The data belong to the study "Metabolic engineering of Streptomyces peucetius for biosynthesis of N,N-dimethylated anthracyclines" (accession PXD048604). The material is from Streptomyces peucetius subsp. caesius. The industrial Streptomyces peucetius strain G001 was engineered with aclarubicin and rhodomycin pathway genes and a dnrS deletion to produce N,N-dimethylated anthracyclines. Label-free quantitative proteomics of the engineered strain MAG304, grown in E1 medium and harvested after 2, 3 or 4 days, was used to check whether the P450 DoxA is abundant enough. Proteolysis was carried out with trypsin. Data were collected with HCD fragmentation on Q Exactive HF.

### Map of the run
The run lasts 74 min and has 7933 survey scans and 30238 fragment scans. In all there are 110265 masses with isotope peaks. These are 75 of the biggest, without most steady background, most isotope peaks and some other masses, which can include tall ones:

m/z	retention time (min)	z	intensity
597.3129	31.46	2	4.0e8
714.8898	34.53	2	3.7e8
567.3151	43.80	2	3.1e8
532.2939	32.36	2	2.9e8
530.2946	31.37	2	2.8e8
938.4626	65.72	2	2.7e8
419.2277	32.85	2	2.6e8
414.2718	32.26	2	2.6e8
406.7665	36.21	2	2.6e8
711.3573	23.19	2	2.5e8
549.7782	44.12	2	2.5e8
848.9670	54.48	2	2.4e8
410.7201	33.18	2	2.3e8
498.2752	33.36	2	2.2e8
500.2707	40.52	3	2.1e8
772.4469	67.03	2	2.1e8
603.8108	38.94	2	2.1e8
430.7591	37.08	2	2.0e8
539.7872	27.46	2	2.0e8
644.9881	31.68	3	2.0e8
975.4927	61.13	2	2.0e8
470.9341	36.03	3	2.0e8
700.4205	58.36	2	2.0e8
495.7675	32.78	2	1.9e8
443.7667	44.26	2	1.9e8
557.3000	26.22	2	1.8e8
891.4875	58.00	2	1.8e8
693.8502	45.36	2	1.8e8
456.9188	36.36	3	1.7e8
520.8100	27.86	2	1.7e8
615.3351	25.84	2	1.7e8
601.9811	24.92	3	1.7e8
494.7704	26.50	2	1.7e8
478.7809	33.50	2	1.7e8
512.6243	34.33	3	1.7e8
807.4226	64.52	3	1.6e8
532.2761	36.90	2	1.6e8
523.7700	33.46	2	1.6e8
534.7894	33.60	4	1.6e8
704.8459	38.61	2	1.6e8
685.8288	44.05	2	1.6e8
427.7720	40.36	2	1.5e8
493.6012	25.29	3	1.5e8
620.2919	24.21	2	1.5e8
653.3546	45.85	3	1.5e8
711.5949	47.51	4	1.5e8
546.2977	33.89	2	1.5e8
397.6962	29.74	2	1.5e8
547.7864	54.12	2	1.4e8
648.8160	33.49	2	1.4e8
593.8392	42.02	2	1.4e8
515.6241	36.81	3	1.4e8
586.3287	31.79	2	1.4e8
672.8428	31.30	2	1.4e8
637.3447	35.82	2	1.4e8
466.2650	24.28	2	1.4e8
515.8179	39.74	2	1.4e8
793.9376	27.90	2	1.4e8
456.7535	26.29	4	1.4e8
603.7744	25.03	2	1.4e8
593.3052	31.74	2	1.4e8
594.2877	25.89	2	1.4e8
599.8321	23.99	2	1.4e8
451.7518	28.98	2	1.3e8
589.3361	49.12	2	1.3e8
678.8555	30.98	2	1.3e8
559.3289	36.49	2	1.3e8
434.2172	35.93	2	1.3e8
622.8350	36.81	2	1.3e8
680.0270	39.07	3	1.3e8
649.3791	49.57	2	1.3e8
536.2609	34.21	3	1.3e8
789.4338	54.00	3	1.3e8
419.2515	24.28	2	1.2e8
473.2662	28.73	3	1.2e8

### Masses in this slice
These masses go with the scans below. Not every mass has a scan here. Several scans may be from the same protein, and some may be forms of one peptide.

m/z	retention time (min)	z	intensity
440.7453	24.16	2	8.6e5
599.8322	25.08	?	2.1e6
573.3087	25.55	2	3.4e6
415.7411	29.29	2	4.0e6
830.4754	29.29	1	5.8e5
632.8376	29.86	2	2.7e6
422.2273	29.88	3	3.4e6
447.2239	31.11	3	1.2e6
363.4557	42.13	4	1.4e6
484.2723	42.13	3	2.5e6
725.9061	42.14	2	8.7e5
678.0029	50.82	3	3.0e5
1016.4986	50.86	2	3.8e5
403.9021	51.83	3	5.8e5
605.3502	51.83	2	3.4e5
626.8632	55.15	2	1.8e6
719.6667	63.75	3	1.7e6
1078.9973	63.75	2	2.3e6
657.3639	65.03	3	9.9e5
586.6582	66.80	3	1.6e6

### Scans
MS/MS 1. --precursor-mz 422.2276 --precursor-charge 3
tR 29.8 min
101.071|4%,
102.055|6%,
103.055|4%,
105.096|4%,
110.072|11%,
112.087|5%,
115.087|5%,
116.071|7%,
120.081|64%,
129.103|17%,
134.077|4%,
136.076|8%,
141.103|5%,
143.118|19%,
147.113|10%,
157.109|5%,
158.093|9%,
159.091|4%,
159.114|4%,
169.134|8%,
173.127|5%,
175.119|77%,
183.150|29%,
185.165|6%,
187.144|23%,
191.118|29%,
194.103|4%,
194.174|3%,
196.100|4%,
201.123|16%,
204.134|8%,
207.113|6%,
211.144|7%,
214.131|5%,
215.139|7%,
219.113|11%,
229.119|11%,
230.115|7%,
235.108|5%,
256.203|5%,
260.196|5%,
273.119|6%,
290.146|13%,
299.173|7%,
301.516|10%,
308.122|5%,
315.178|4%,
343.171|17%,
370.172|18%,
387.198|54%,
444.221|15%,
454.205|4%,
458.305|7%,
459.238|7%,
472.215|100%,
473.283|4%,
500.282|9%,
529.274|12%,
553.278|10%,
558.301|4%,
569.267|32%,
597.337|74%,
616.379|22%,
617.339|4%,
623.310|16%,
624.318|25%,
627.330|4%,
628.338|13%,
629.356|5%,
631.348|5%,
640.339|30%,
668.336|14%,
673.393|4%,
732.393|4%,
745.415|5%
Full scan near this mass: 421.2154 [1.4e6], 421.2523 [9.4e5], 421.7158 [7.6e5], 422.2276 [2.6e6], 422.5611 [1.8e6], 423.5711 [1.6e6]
Annotated peaks: y1 at 175.119; y2 at 290.146; y3 at 387.198; y3(2+) at 194.103; y4 at 500.282; y5 at 597.337; y5(2+) at 299.173; b2 at 214.131; b3 at 343.171; b4 at 472.215; b5 at 569.267; b6 at 668.336; y1-H2O at 157.109; y1-NH3 at 158.093; y2-NH3 at 273.119; y3-NH3 at 370.172; b4-H2O at 454.205; a3 at 315.178; a4 at 444.221; a6 at 640.339; PL-CO internal at 183.150; PL internal at 211.144; imm. E at 102.055; imm. R-NH3 at 112.087
Best match: RGEEPVPLPDR
Conf.: 0.99
Alternative assignments: -

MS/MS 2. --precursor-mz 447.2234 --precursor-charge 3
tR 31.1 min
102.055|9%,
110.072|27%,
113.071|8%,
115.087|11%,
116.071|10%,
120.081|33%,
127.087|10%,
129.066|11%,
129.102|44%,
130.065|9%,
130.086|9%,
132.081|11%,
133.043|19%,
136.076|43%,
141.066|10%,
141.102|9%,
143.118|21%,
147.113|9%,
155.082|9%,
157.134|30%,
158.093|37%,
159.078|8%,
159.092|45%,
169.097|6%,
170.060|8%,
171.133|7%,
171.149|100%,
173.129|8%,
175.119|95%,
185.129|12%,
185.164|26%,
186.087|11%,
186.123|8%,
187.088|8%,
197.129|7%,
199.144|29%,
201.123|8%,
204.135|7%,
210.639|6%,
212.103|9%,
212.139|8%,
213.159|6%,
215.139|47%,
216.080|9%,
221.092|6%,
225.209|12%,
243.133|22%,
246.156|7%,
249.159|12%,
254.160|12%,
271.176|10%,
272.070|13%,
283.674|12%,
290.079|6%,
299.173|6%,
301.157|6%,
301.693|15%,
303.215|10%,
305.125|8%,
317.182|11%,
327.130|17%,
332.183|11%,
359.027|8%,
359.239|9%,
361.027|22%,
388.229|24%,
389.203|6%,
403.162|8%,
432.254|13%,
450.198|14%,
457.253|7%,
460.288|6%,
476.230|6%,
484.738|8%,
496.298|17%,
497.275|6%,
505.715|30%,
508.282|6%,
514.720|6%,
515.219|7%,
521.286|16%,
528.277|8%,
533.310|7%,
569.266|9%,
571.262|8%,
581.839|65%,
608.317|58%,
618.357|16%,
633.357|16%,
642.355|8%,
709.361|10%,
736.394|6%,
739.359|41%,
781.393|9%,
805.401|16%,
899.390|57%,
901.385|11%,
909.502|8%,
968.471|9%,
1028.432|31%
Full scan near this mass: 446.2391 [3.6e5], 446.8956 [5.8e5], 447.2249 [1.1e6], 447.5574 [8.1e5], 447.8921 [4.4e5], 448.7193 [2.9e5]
Annotated peaks: y1 at 175.119; y2 at 303.215; y4 at 521.286; y5 at 608.317; y6 at 739.359; y7 at 899.390; y7(2+) at 450.198; y8 at 1028.432; y8(2+) at 514.720; y9(2+) at 571.262; b2 at 199.144; y1-NH3 at 158.093; y8-H2O(2+) at 505.715; a2 at 171.149; IEC(+57.02) internal at 403.162; imm. E at 102.055; imm. C(cam) at 133.043; y8(2+) 13C at 515.219
Best match: VVIEC(+57.02)MSSMKR
Conf.: 0.99
Alternative assignments: -

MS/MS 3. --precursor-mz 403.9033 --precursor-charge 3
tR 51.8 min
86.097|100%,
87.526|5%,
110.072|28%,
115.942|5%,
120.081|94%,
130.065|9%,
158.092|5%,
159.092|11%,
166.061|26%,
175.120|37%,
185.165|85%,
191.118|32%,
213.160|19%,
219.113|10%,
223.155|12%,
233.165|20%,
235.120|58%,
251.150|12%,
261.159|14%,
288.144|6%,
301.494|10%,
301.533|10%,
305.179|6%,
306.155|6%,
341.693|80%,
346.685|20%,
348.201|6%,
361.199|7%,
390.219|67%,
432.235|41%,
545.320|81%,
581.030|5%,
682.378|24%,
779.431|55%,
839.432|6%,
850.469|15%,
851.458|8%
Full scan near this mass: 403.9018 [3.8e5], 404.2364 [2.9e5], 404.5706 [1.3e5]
Annotated peaks: y1 at 175.120; y2 at 361.199; y3 at 432.235; y4 at 545.320; y5 at 682.378; y5(2+) at 341.693; y6 at 779.431; y6(2+) at 390.219; y7 at 850.469; b2 at 213.160; y1-NH3 at 158.092; a2 at 185.165; FA-CO internal at 191.118; FA internal at 219.113; HL-CO internal at 223.155; LF-CO internal at 233.165; PH internal at 235.120; HL internal at 251.150; LF internal at 261.159; APH internal at 306.155; PHL internal at 348.201; imm. L/I at 86.097; imm. H at 110.072; imm. F at 120.081; imm. W at 159.092
Best match: VLFAPHLAWR
Conf.: 0.99
Alternative assignments: -

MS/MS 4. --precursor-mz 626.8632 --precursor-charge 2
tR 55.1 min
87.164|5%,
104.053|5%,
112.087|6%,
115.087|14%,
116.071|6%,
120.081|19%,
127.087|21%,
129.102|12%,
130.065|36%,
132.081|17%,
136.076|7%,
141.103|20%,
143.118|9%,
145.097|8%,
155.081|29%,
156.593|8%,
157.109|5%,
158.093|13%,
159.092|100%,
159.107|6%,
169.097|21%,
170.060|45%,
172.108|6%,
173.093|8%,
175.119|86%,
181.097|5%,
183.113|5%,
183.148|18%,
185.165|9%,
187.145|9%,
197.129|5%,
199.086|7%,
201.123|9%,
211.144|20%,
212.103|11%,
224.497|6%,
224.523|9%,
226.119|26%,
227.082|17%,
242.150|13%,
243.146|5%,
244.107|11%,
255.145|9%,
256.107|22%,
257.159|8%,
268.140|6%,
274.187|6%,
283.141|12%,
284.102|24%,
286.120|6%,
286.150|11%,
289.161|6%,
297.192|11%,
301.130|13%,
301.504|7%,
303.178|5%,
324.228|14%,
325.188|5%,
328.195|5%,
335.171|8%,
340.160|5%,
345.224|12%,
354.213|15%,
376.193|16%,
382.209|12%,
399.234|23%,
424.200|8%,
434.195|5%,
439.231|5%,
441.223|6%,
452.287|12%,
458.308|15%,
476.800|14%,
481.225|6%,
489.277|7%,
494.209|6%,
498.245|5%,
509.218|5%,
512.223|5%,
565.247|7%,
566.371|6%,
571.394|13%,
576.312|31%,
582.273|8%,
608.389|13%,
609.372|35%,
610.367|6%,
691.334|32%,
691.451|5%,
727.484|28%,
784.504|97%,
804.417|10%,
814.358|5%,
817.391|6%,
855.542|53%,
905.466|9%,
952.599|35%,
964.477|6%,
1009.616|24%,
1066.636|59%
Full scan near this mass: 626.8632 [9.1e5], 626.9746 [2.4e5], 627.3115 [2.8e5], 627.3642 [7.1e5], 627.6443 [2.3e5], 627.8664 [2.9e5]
Annotated peaks: y1 at 175.119; y2 at 274.187; y3 at 345.224; y4 at 458.308; y5 at 571.394; y7 at 727.484; y8 at 784.504; y9 at 855.542; y10 at 952.599; y10(2+) at 476.800; y11 at 1009.616; y12 at 1066.636; b2 at 244.107; b3 at 301.130; y1-H2O at 157.109; y1-NH3 at 158.093; y2-NH3 at 257.159; y3-NH3 at 328.195; GGP internal at 212.103; GGPA internal at 283.141; PAGV internal at 325.188; PAGVG internal at 382.209; imm. R-NH3 at 112.087; imm. W at 159.092
Best match: WGGPAGVGLLAVR
Conf.: 0.99
Alternative assignments: -
Another precursor seems to contribute: QPAMTAMTAATLDSLSGGR, 3+, precursor 626.98. Ions: b2 at 226.119; y3 at 289.161; y4 at 376.193; y5 at 489.277; y6 at 576.312; y7 at 691.334; y8 at 804.417; y9 at 905.466

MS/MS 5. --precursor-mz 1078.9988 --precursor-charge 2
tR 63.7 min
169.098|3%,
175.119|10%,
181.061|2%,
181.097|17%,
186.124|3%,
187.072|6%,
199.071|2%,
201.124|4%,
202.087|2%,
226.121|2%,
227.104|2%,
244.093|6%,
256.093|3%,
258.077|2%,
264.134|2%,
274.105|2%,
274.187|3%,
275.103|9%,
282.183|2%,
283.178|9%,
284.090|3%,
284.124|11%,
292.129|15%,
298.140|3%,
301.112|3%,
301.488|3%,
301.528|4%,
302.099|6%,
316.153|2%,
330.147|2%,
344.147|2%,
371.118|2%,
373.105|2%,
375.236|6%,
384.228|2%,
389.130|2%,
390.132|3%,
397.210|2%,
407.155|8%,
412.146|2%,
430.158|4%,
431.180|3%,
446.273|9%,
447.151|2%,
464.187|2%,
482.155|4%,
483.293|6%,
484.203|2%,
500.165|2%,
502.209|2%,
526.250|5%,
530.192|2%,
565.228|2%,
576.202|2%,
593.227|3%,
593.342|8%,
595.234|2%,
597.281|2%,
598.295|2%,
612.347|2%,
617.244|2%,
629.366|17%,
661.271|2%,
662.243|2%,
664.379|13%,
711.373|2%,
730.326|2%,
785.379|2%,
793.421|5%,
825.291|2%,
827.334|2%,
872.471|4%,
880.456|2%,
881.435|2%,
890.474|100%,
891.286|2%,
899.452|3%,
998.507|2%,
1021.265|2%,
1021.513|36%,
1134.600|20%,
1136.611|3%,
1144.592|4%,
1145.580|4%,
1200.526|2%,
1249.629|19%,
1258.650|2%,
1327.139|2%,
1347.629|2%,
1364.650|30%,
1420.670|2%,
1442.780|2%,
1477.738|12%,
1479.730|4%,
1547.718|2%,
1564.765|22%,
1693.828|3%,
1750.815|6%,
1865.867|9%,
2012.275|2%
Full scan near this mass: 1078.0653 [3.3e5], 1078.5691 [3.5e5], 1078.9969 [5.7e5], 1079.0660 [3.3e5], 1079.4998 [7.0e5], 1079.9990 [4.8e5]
Annotated peaks: y1 at 175.119; y2 at 274.187; y3 at 375.236; y4 at 446.273; y5 at 593.342; y6 at 664.379; y7 at 793.421; y8 at 890.474; y9 at 1021.513; y10 at 1134.600; y11 at 1249.629; y12 at 1364.650; y13 at 1477.738; y14 at 1564.765; y15 at 1693.828; y16 at 1750.815; y17 at 1865.867; b2 at 292.129; b3 at 407.155; b5 at 593.227; y8-H2O at 872.471; y12-NH3 at 1347.629; b2-NH3 at 275.103; b3-NH3 at 390.132; b4-NH3 at 447.151; b5-NH3 at 576.202; b6-H2O at 662.243; a2 at 264.134; a5 at 565.228; GE internal at 187.072; SL internal at 201.124; PE internal at 227.104; QD internal at 244.093; GES-H2O internal at 256.093; GES internal at 274.105; DGE-H2O internal at 284.090; PEA internal at 298.140; DGE internal at 302.099; SLD internal at 316.153; LDD internal at 344.147; DGES internal at 389.130; QDGE internal at 430.158; SLDD internal at 431.180
Best match: YQDGESLDDLMPEAFATVR
Conf.: 0.99
Alternative assignments: -

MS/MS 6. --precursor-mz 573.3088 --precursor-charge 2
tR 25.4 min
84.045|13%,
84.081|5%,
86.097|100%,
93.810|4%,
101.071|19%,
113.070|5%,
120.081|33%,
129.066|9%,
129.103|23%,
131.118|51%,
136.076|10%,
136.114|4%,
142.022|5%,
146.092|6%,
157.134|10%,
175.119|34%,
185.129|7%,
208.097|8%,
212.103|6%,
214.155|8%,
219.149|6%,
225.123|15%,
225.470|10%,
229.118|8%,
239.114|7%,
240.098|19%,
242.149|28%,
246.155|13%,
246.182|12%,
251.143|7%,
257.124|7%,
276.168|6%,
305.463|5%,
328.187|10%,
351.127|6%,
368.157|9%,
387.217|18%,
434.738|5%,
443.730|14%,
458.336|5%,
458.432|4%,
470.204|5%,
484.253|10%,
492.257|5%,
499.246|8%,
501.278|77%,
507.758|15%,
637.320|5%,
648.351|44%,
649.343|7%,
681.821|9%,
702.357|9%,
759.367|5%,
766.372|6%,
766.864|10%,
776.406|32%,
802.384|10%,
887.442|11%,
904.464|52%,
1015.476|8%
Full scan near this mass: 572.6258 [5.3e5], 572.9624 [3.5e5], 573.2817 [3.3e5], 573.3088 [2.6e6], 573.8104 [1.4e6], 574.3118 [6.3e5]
Annotated peaks: y1 at 175.119; y2 at 276.168; y4 at 501.278; y4(2+) at 251.143; y5 at 648.351; y6 at 776.406; y7 at 904.464; b2 at 242.149; y4-NH3 at 484.253; y7-NH3 at 887.442; y7-H2O(2+) at 443.730; y8-H2O(2+) at 507.758; b2-NH3 at 225.123; a2 at 214.155; QQ internal at 257.124; imm. Q-NH3 at 84.045; imm. L/I at 86.097; imm. Q at 101.071; imm. F at 120.081
Best match: LQQQFPQTR
Conf.: 0.99
Alternative assignments: -

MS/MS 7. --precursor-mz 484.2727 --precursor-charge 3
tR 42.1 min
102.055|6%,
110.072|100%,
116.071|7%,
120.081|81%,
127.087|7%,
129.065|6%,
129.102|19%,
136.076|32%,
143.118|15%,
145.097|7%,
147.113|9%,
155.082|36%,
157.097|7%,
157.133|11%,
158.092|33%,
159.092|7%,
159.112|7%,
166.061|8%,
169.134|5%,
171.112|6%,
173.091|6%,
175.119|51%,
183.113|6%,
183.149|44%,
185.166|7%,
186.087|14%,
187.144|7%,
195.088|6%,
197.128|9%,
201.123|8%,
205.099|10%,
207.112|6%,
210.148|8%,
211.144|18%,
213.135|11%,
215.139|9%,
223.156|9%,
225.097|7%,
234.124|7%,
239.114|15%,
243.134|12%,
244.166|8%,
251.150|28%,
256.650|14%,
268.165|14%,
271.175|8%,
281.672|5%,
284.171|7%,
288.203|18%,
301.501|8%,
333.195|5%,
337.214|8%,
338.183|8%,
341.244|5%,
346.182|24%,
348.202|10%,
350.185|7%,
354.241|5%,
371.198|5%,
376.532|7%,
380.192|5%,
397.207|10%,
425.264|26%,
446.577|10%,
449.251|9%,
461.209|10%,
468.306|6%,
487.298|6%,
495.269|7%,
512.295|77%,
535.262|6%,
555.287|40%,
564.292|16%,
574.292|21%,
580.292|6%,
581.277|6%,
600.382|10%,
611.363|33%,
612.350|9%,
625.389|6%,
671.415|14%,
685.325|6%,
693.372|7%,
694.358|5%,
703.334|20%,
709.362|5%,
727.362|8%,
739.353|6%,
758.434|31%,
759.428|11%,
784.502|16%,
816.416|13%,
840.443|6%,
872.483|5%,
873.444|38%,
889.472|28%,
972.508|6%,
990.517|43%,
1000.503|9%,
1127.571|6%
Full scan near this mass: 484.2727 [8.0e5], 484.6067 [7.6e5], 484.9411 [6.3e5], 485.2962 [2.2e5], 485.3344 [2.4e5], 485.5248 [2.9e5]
Annotated peaks: y1 at 175.119; y2 at 288.203; y3 at 425.264; y3(2+) at 213.135; y4 at 512.295; y4(2+) at 256.650; y5 at 611.363; y6 at 758.434; y7 at 889.472; y8 at 990.517; y9 at 1127.571; y9(2+) at 564.292; y9(3+) at 376.532; y11(3+) at 446.577; b2 at 211.144; b5(2+) at 281.672; b6 at 693.372; b7 at 840.443; y1-NH3 at 158.092; y2-NH3 at 271.175; y4-NH3 at 495.269; y8-H2O at 972.508; y9-H2O(2+) at 555.287; b6-H2O(2+) at 338.183; a2 at 183.149; LH-CO internal at 223.156; SH internal at 225.097; HT internal at 239.114; LH internal at 251.150; PLH internal at 348.202; PLHT internal at 449.251; PLHTM internal at 580.292; PLHTMF internal at 727.362; imm. H at 110.072; imm. F at 120.081
Best match: LPLHTMFVSHLR
Conf.: 0.99
Alternative assignments: -

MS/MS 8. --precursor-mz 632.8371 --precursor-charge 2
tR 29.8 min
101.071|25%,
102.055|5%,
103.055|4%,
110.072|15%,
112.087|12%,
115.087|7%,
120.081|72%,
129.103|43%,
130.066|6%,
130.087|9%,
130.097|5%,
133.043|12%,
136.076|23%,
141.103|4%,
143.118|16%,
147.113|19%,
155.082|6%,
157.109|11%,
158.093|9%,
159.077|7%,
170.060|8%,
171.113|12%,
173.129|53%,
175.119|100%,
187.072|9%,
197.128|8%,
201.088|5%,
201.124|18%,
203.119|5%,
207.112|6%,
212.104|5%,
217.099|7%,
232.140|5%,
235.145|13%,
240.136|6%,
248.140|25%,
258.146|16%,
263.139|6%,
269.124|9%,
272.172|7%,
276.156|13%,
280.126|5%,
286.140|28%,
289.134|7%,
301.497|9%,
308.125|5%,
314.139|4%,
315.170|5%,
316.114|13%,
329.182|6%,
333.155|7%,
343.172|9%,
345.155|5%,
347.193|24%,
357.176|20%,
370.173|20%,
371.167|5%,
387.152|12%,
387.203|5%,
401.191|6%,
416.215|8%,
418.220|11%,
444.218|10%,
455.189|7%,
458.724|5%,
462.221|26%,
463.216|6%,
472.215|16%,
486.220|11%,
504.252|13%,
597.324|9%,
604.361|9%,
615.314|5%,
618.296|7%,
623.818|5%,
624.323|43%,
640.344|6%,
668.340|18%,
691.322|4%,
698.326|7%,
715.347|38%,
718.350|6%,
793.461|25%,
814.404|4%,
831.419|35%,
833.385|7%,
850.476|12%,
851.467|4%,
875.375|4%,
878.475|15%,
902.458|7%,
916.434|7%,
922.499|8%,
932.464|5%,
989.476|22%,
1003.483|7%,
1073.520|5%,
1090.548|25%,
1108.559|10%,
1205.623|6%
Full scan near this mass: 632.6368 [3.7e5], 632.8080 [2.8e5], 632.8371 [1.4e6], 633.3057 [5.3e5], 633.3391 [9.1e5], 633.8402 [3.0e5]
Same neutral mass as scan 1, in a different charge state and at about the same time. The peaks in common include scan 1's b3, b4, b6, y1, y3 and y5.
Annotated peaks: y1 at 175.119; y3 at 387.203; y5 at 597.324; y7 at 793.461; y8 at 922.499; y10 at 1108.559; b3 at 343.172; b4 at 472.215; b6 at 668.340; b8 at 878.475; b10 at 1090.548; y1-H2O at 157.109; y1-NH3 at 158.093; y3-NH3 at 370.173; b4-NH3 at 455.189; b10-NH3 at 1073.520; a4 at 444.218; a6 at 640.344; a8 at 850.476; prec-NH3(2+) at 624.323; GEE internal at 316.114; imm. E at 102.055; imm. R-NH3 at 112.087
Best match: RGEEPVPLPDR
Conf.: 0.99
Alternative assignments: -
Another precursor seems to contribute: TVLTKDESFC(+57.02)PNNASGR, 3+, precursor 632.64. Ions: b2 at 201.124; y2 at 232.140; y5 at 504.252; y6 at 618.296; y7 at 715.347; y8 at 875.375

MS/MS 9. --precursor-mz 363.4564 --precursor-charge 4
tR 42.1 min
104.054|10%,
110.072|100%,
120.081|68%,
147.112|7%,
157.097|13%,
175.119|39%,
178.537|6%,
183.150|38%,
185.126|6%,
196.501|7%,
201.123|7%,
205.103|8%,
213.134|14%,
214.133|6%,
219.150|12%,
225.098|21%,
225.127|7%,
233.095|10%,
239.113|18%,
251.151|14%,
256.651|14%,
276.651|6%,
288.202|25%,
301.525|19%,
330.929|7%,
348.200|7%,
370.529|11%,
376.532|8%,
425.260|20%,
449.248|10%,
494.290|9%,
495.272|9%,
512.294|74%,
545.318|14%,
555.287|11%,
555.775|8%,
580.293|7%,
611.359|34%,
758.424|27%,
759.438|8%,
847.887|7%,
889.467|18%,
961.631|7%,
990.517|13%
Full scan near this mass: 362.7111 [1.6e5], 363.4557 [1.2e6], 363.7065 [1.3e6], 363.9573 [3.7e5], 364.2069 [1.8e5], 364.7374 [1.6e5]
Same neutral mass as scan 7, in a different charge state and at about the same time. The peaks in common include scan 7's y3(2+), y4, y4(2+), y5, y6, y7, y8 and y9(3+).
Annotated peaks: y1 at 175.119; y2 at 288.202; y3 at 425.260; y3(2+) at 213.134; y4 at 512.294; y4(2+) at 256.651; y5 at 611.359; y6 at 758.424; y7 at 889.467; y8 at 990.517; y9(3+) at 376.532; y4-H2O at 494.290; y4-NH3 at 495.272; y9-H2O(2+) at 555.287; y9-NH3(2+) at 555.775; a2 at 183.150; SH internal at 225.098; TM internal at 233.095; HT internal at 239.113; LH internal at 251.151; PLH internal at 348.200; PLHT internal at 449.248; PLHTM internal at 580.293; imm. M at 104.054; imm. H at 110.072; imm. F at 120.081
Best match: LPLHTMFVSHLR
Conf.: 0.99
Alternative assignments: -

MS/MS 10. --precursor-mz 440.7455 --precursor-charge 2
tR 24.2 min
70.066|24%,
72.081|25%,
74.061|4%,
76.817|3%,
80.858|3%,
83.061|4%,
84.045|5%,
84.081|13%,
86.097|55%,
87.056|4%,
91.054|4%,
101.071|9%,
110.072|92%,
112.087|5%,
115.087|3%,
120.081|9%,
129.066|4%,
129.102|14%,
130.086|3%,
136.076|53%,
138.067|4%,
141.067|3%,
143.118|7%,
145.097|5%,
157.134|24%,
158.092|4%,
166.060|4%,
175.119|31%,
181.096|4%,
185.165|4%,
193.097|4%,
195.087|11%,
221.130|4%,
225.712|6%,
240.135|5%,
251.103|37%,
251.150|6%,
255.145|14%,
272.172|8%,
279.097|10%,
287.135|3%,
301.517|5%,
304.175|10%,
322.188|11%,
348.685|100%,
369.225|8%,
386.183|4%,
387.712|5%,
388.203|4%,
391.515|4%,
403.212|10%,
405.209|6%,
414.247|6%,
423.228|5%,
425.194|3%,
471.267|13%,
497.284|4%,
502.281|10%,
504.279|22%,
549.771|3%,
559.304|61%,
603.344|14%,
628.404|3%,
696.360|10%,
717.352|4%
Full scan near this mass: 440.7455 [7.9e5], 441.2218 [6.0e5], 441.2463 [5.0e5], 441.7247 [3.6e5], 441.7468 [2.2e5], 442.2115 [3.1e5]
Annotated peaks: y1 at 175.119; y2 at 272.172; y3 at 403.212; y4 at 502.281; y5 at 559.304; y6 at 696.360; y6(2+) at 348.685; b3 at 322.188; y1-NH3 at 158.092; y2-NH3 at 255.145; y3-NH3 at 386.183; b3-H2O at 304.175; a2 at 157.134; HG internal at 195.087; LH internal at 251.150; HGVM internal at 425.194; imm. P at 70.066; imm. V at 72.081; imm. L/I at 86.097; imm. H at 110.072; imm. R-NH3 at 112.087
Best match: ALHGVMPR
Conf.: 0.99
Alternative assignments: -

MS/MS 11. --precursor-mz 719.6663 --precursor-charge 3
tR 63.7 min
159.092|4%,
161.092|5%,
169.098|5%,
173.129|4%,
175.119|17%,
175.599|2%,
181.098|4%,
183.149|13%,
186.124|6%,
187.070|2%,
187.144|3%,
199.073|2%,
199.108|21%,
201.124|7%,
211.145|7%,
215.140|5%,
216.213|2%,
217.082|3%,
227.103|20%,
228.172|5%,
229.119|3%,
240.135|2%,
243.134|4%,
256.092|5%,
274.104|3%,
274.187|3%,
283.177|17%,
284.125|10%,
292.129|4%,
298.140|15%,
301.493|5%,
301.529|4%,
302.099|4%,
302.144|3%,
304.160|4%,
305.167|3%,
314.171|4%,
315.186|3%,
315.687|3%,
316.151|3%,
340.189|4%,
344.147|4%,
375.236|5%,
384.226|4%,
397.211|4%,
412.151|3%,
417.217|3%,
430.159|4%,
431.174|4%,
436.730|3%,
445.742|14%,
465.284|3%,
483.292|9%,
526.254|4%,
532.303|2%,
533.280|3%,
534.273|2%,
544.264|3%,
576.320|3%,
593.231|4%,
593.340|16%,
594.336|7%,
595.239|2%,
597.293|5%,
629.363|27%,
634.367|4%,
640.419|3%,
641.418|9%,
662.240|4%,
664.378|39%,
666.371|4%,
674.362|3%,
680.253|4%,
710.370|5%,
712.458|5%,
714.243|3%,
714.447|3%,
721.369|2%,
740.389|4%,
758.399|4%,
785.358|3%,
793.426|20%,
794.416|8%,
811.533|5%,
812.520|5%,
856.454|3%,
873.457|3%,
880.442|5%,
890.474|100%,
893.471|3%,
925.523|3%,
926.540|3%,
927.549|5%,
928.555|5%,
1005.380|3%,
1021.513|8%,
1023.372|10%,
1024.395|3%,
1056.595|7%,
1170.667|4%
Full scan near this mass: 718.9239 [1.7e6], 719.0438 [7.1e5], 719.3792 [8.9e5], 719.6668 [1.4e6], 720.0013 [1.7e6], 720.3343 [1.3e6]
The same neutral mass as scan 5, in a different charge state and at about the same time. Shared peaks include scan 5's y1, y2, y3, y5, y6, y7, y8 and y9.
Annotated peaks: y1 at 175.119; y2 at 274.187; y3 at 375.236; y5 at 593.340; y6 at 664.378; y7 at 793.426; y7(2+) at 397.211; y8 at 890.474; y8(2+) at 445.742; y9 at 1021.513; b2 at 292.129; b6 at 680.253; y5-NH3 at 576.320; b6-H2O at 662.240; b9-H2O at 1005.380; GES-H2O internal at 256.092; GES internal at 274.104; PEA internal at 298.140; DGE internal at 302.099; SLD internal at 316.151; LDD internal at 344.147; QDGE internal at 430.159; SLDD internal at 431.174
Best match: YQDGESLDDLMPEAFATVR
Conf.: 0.99
Alternative assignments: -

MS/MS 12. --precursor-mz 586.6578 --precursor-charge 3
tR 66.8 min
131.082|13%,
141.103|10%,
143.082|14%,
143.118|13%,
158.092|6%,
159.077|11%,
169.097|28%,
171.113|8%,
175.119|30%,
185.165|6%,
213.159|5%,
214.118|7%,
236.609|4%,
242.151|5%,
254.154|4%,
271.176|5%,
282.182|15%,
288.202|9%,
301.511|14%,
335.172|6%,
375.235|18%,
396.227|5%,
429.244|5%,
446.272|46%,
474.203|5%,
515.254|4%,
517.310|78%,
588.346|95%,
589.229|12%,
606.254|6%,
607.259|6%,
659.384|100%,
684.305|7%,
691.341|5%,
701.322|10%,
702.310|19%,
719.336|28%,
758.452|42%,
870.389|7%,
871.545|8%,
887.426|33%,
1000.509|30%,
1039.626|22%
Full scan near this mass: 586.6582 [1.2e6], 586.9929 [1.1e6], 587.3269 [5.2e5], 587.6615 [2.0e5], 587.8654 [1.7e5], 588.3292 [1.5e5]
Annotated peaks: y1 at 175.119; y2 at 288.202; y3 at 375.235; y4 at 446.272; y5 at 517.310; y6 at 588.346; y7 at 659.384; y8 at 758.452; y11 at 1039.626; b2 at 159.077; b6 at 606.254; b7 at 719.336; b9 at 887.426; b10 at 1000.509; y1-NH3 at 158.092; y2-NH3 at 271.176; y4-NH3 at 429.244; b5-H2O at 474.203; b6-NH3 at 589.229; b7-H2O at 701.322; b7-NH3 at 702.310; a2 at 131.082; a7 at 691.341; PA-CO internal at 141.103; AA internal at 143.082; VA-CO internal at 143.118; PA internal at 169.097; VA internal at 171.113; IV-CO internal at 185.165; IV internal at 213.159; AAA internal at 214.118; VAA internal at 242.151; IPA internal at 282.182; NIPA internal at 396.227
Best match: SAGFENIPAIVAAAASLR
Conf.: 0.99
Alternative assignments: -

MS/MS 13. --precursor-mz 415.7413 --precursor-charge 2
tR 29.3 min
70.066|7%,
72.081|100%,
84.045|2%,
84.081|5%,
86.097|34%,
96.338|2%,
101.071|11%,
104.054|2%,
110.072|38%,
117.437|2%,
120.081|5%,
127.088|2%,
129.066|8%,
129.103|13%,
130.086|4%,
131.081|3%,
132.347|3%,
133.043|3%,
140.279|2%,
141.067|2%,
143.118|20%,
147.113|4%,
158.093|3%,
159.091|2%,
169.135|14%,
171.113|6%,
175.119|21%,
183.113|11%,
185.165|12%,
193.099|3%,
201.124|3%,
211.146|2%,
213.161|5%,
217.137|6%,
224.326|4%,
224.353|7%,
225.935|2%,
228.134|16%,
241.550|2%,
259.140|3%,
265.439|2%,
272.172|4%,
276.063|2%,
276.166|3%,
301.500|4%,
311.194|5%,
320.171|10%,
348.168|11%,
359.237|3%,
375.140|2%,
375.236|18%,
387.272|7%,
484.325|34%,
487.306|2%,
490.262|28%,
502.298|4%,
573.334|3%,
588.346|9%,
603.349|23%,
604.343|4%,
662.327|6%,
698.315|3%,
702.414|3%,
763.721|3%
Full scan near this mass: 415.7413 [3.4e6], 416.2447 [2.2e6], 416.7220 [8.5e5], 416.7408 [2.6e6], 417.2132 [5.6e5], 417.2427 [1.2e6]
Annotated peaks: y1 at 175.119; y2 at 276.166; y3 at 375.236; y4 at 490.262; y5 at 603.349; y6 at 702.414; b2 at 129.066; b3 at 228.134; y1-NH3 at 158.093; y2-NH3 at 259.140; a2 at 101.071; AV-CO internal at 143.118; AV internal at 171.113; VT-H2O internal at 183.113; VL-CO internal at 185.165; VT internal at 201.124; VL internal at 213.161; imm. V at 72.081; imm. L/I at 86.097
Best match: GAVLDVTR
Conf.: 0.99
Alternative assignments: -

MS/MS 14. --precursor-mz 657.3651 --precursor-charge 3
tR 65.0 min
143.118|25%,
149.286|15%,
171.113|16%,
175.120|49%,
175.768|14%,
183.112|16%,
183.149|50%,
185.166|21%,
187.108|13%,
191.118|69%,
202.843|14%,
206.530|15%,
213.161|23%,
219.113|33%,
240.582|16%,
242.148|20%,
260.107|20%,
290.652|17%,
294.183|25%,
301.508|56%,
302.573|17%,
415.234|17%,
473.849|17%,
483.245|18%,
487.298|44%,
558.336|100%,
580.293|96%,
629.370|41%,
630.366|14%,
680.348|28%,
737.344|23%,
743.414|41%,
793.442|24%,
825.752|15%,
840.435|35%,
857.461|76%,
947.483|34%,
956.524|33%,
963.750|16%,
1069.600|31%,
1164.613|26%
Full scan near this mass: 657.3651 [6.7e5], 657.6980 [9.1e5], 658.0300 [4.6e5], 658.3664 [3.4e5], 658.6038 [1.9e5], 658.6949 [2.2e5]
Annotated peaks: y1 at 175.120; y4 at 487.298; y5 at 558.336; y6 at 629.370; y7 at 743.414; y8 at 857.461; y9 at 956.524; y10 at 1069.600; b2 at 219.113; y8-NH3 at 840.435; a2 at 191.118; GL-CO internal at 143.118; GL internal at 171.113; VL-CO internal at 185.166; VL internal at 213.161; AGL internal at 242.148
Best match: AFAGLGGIDVLVNNAAVNVR
Conf.: 0.90
Alternative assignments: -

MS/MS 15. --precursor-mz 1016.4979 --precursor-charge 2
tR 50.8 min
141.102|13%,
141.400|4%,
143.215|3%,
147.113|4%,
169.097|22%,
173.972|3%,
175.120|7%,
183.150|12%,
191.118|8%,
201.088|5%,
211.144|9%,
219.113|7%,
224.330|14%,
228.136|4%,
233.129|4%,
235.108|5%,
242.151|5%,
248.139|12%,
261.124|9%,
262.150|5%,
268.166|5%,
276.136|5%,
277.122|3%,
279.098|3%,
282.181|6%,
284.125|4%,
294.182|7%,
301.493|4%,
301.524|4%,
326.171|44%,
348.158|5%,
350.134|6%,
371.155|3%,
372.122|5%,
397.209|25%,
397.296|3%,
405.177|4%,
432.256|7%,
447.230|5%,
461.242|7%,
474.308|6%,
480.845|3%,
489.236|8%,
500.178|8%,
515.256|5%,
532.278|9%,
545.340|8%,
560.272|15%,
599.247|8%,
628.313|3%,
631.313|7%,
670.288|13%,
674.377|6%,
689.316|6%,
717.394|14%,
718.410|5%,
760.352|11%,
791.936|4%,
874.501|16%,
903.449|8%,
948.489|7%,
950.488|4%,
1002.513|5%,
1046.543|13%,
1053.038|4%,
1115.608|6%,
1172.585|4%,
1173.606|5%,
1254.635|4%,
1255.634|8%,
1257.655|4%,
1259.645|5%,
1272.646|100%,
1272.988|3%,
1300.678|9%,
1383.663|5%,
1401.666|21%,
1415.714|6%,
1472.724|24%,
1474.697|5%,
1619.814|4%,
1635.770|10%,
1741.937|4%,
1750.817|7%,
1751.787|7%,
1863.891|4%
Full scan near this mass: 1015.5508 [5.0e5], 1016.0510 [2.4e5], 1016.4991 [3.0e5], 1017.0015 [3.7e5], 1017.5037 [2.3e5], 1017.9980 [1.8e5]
Annotated peaks: y1 at 175.120; y2 at 262.150; y4 at 432.256; y5 at 545.340; y6 at 674.377; y8 at 874.501; y10 at 1046.543; y12 at 1272.646; y14 at 1472.724; y16 at 1750.817; y17 at 1863.891; b2 at 169.097; b3 at 282.181; b4 at 397.209; b5 at 560.272; b6 at 631.313; b7 at 760.352; y12-H2O at 1254.635; y12-NH3(2+) at 628.313; y13-H2O at 1383.663; a2 at 141.102; a5 at 532.278; PL-CO internal at 183.150; AE internal at 201.088; PL internal at 211.144; YA internal at 235.108; DY internal at 279.098; PEG internal at 284.125; PLD internal at 326.171; DYA internal at 350.134; PLDY internal at 489.236; PLDYAE internal at 689.316
Best match: APLDYAEPEGDSIELAVSR
Conf.: 0.99
Alternative assignments: -

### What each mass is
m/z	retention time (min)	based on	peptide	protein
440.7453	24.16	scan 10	ALHGVMPR	Alanine racemase (A0ABY6IC14)
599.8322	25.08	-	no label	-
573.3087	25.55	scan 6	LQQQFPQTR	Alanine racemase (A0ABY6IC14)
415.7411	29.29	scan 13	GAVLDVTR	Alanine racemase (A0ABY6IC14)
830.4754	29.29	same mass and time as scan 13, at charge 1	GAVLDVTR	Alanine racemase (A0ABY6IC14)
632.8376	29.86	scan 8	RGEEPVPLPDR	Alanine racemase (A0ABY6IC14)
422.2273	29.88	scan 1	RGEEPVPLPDR	Alanine racemase (A0ABY6IC14)
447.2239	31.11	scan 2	VVIEC(+57.02)MSSMKR	Alanine racemase (A0ABY6IC14)
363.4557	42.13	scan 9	LPLHTMFVSHLR	Alanine racemase (A0ABY6IC14)
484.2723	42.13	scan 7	LPLHTMFVSHLR	Alanine racemase (A0ABY6IC14)
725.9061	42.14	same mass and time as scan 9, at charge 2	LPLHTMFVSHLR	Alanine racemase (A0ABY6IC14)
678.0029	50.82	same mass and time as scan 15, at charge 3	APLDYAEPEGDSIELAVSR	-
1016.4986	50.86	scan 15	APLDYAEPEGDSIELAVSR	-
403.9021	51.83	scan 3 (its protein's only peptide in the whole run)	VLFAPHLAWR	Glucokinase (A0ABY6IGU4) (rests on one peptide)
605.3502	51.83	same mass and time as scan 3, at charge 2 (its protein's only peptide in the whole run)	VLFAPHLAWR	Glucokinase (A0ABY6IGU4) (rests on one peptide)
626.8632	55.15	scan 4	WGGPAGVGLLAVR	Cysteine desulfurase/sulfurtransferase TusA family protein (A0ABY6I3Z0)
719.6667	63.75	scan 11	YQDGESLDDLMPEAFATVR	-
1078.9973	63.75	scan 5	YQDGESLDDLMPEAFATVR	-
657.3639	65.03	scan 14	AFAGLGGIDVLVNNAAVNVR	-
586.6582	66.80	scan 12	SAGFENIPAIVAAAASLR	Cysteine desulfurase/sulfurtransferase TusA family protein (A0ABY6I3Z0)

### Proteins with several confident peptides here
- Scans 1, 2, 6, 7, 8, 9, 10 and 13: 6 peptides of Alanine racemase (OGH68_18520, A0ABY6IC14). These scans cover residues 81-91, 110-120, 173-184, 191-199, 220-227 and 265-272 of its 343 residues.
- Scans 4 and 12: 2 peptides of Cysteine desulfurase/sulfurtransferase TusA family protein (OGH68_09475, A0ABY6I3Z0). These scans cover residues 198-210 and 229-246 of its 470 residues.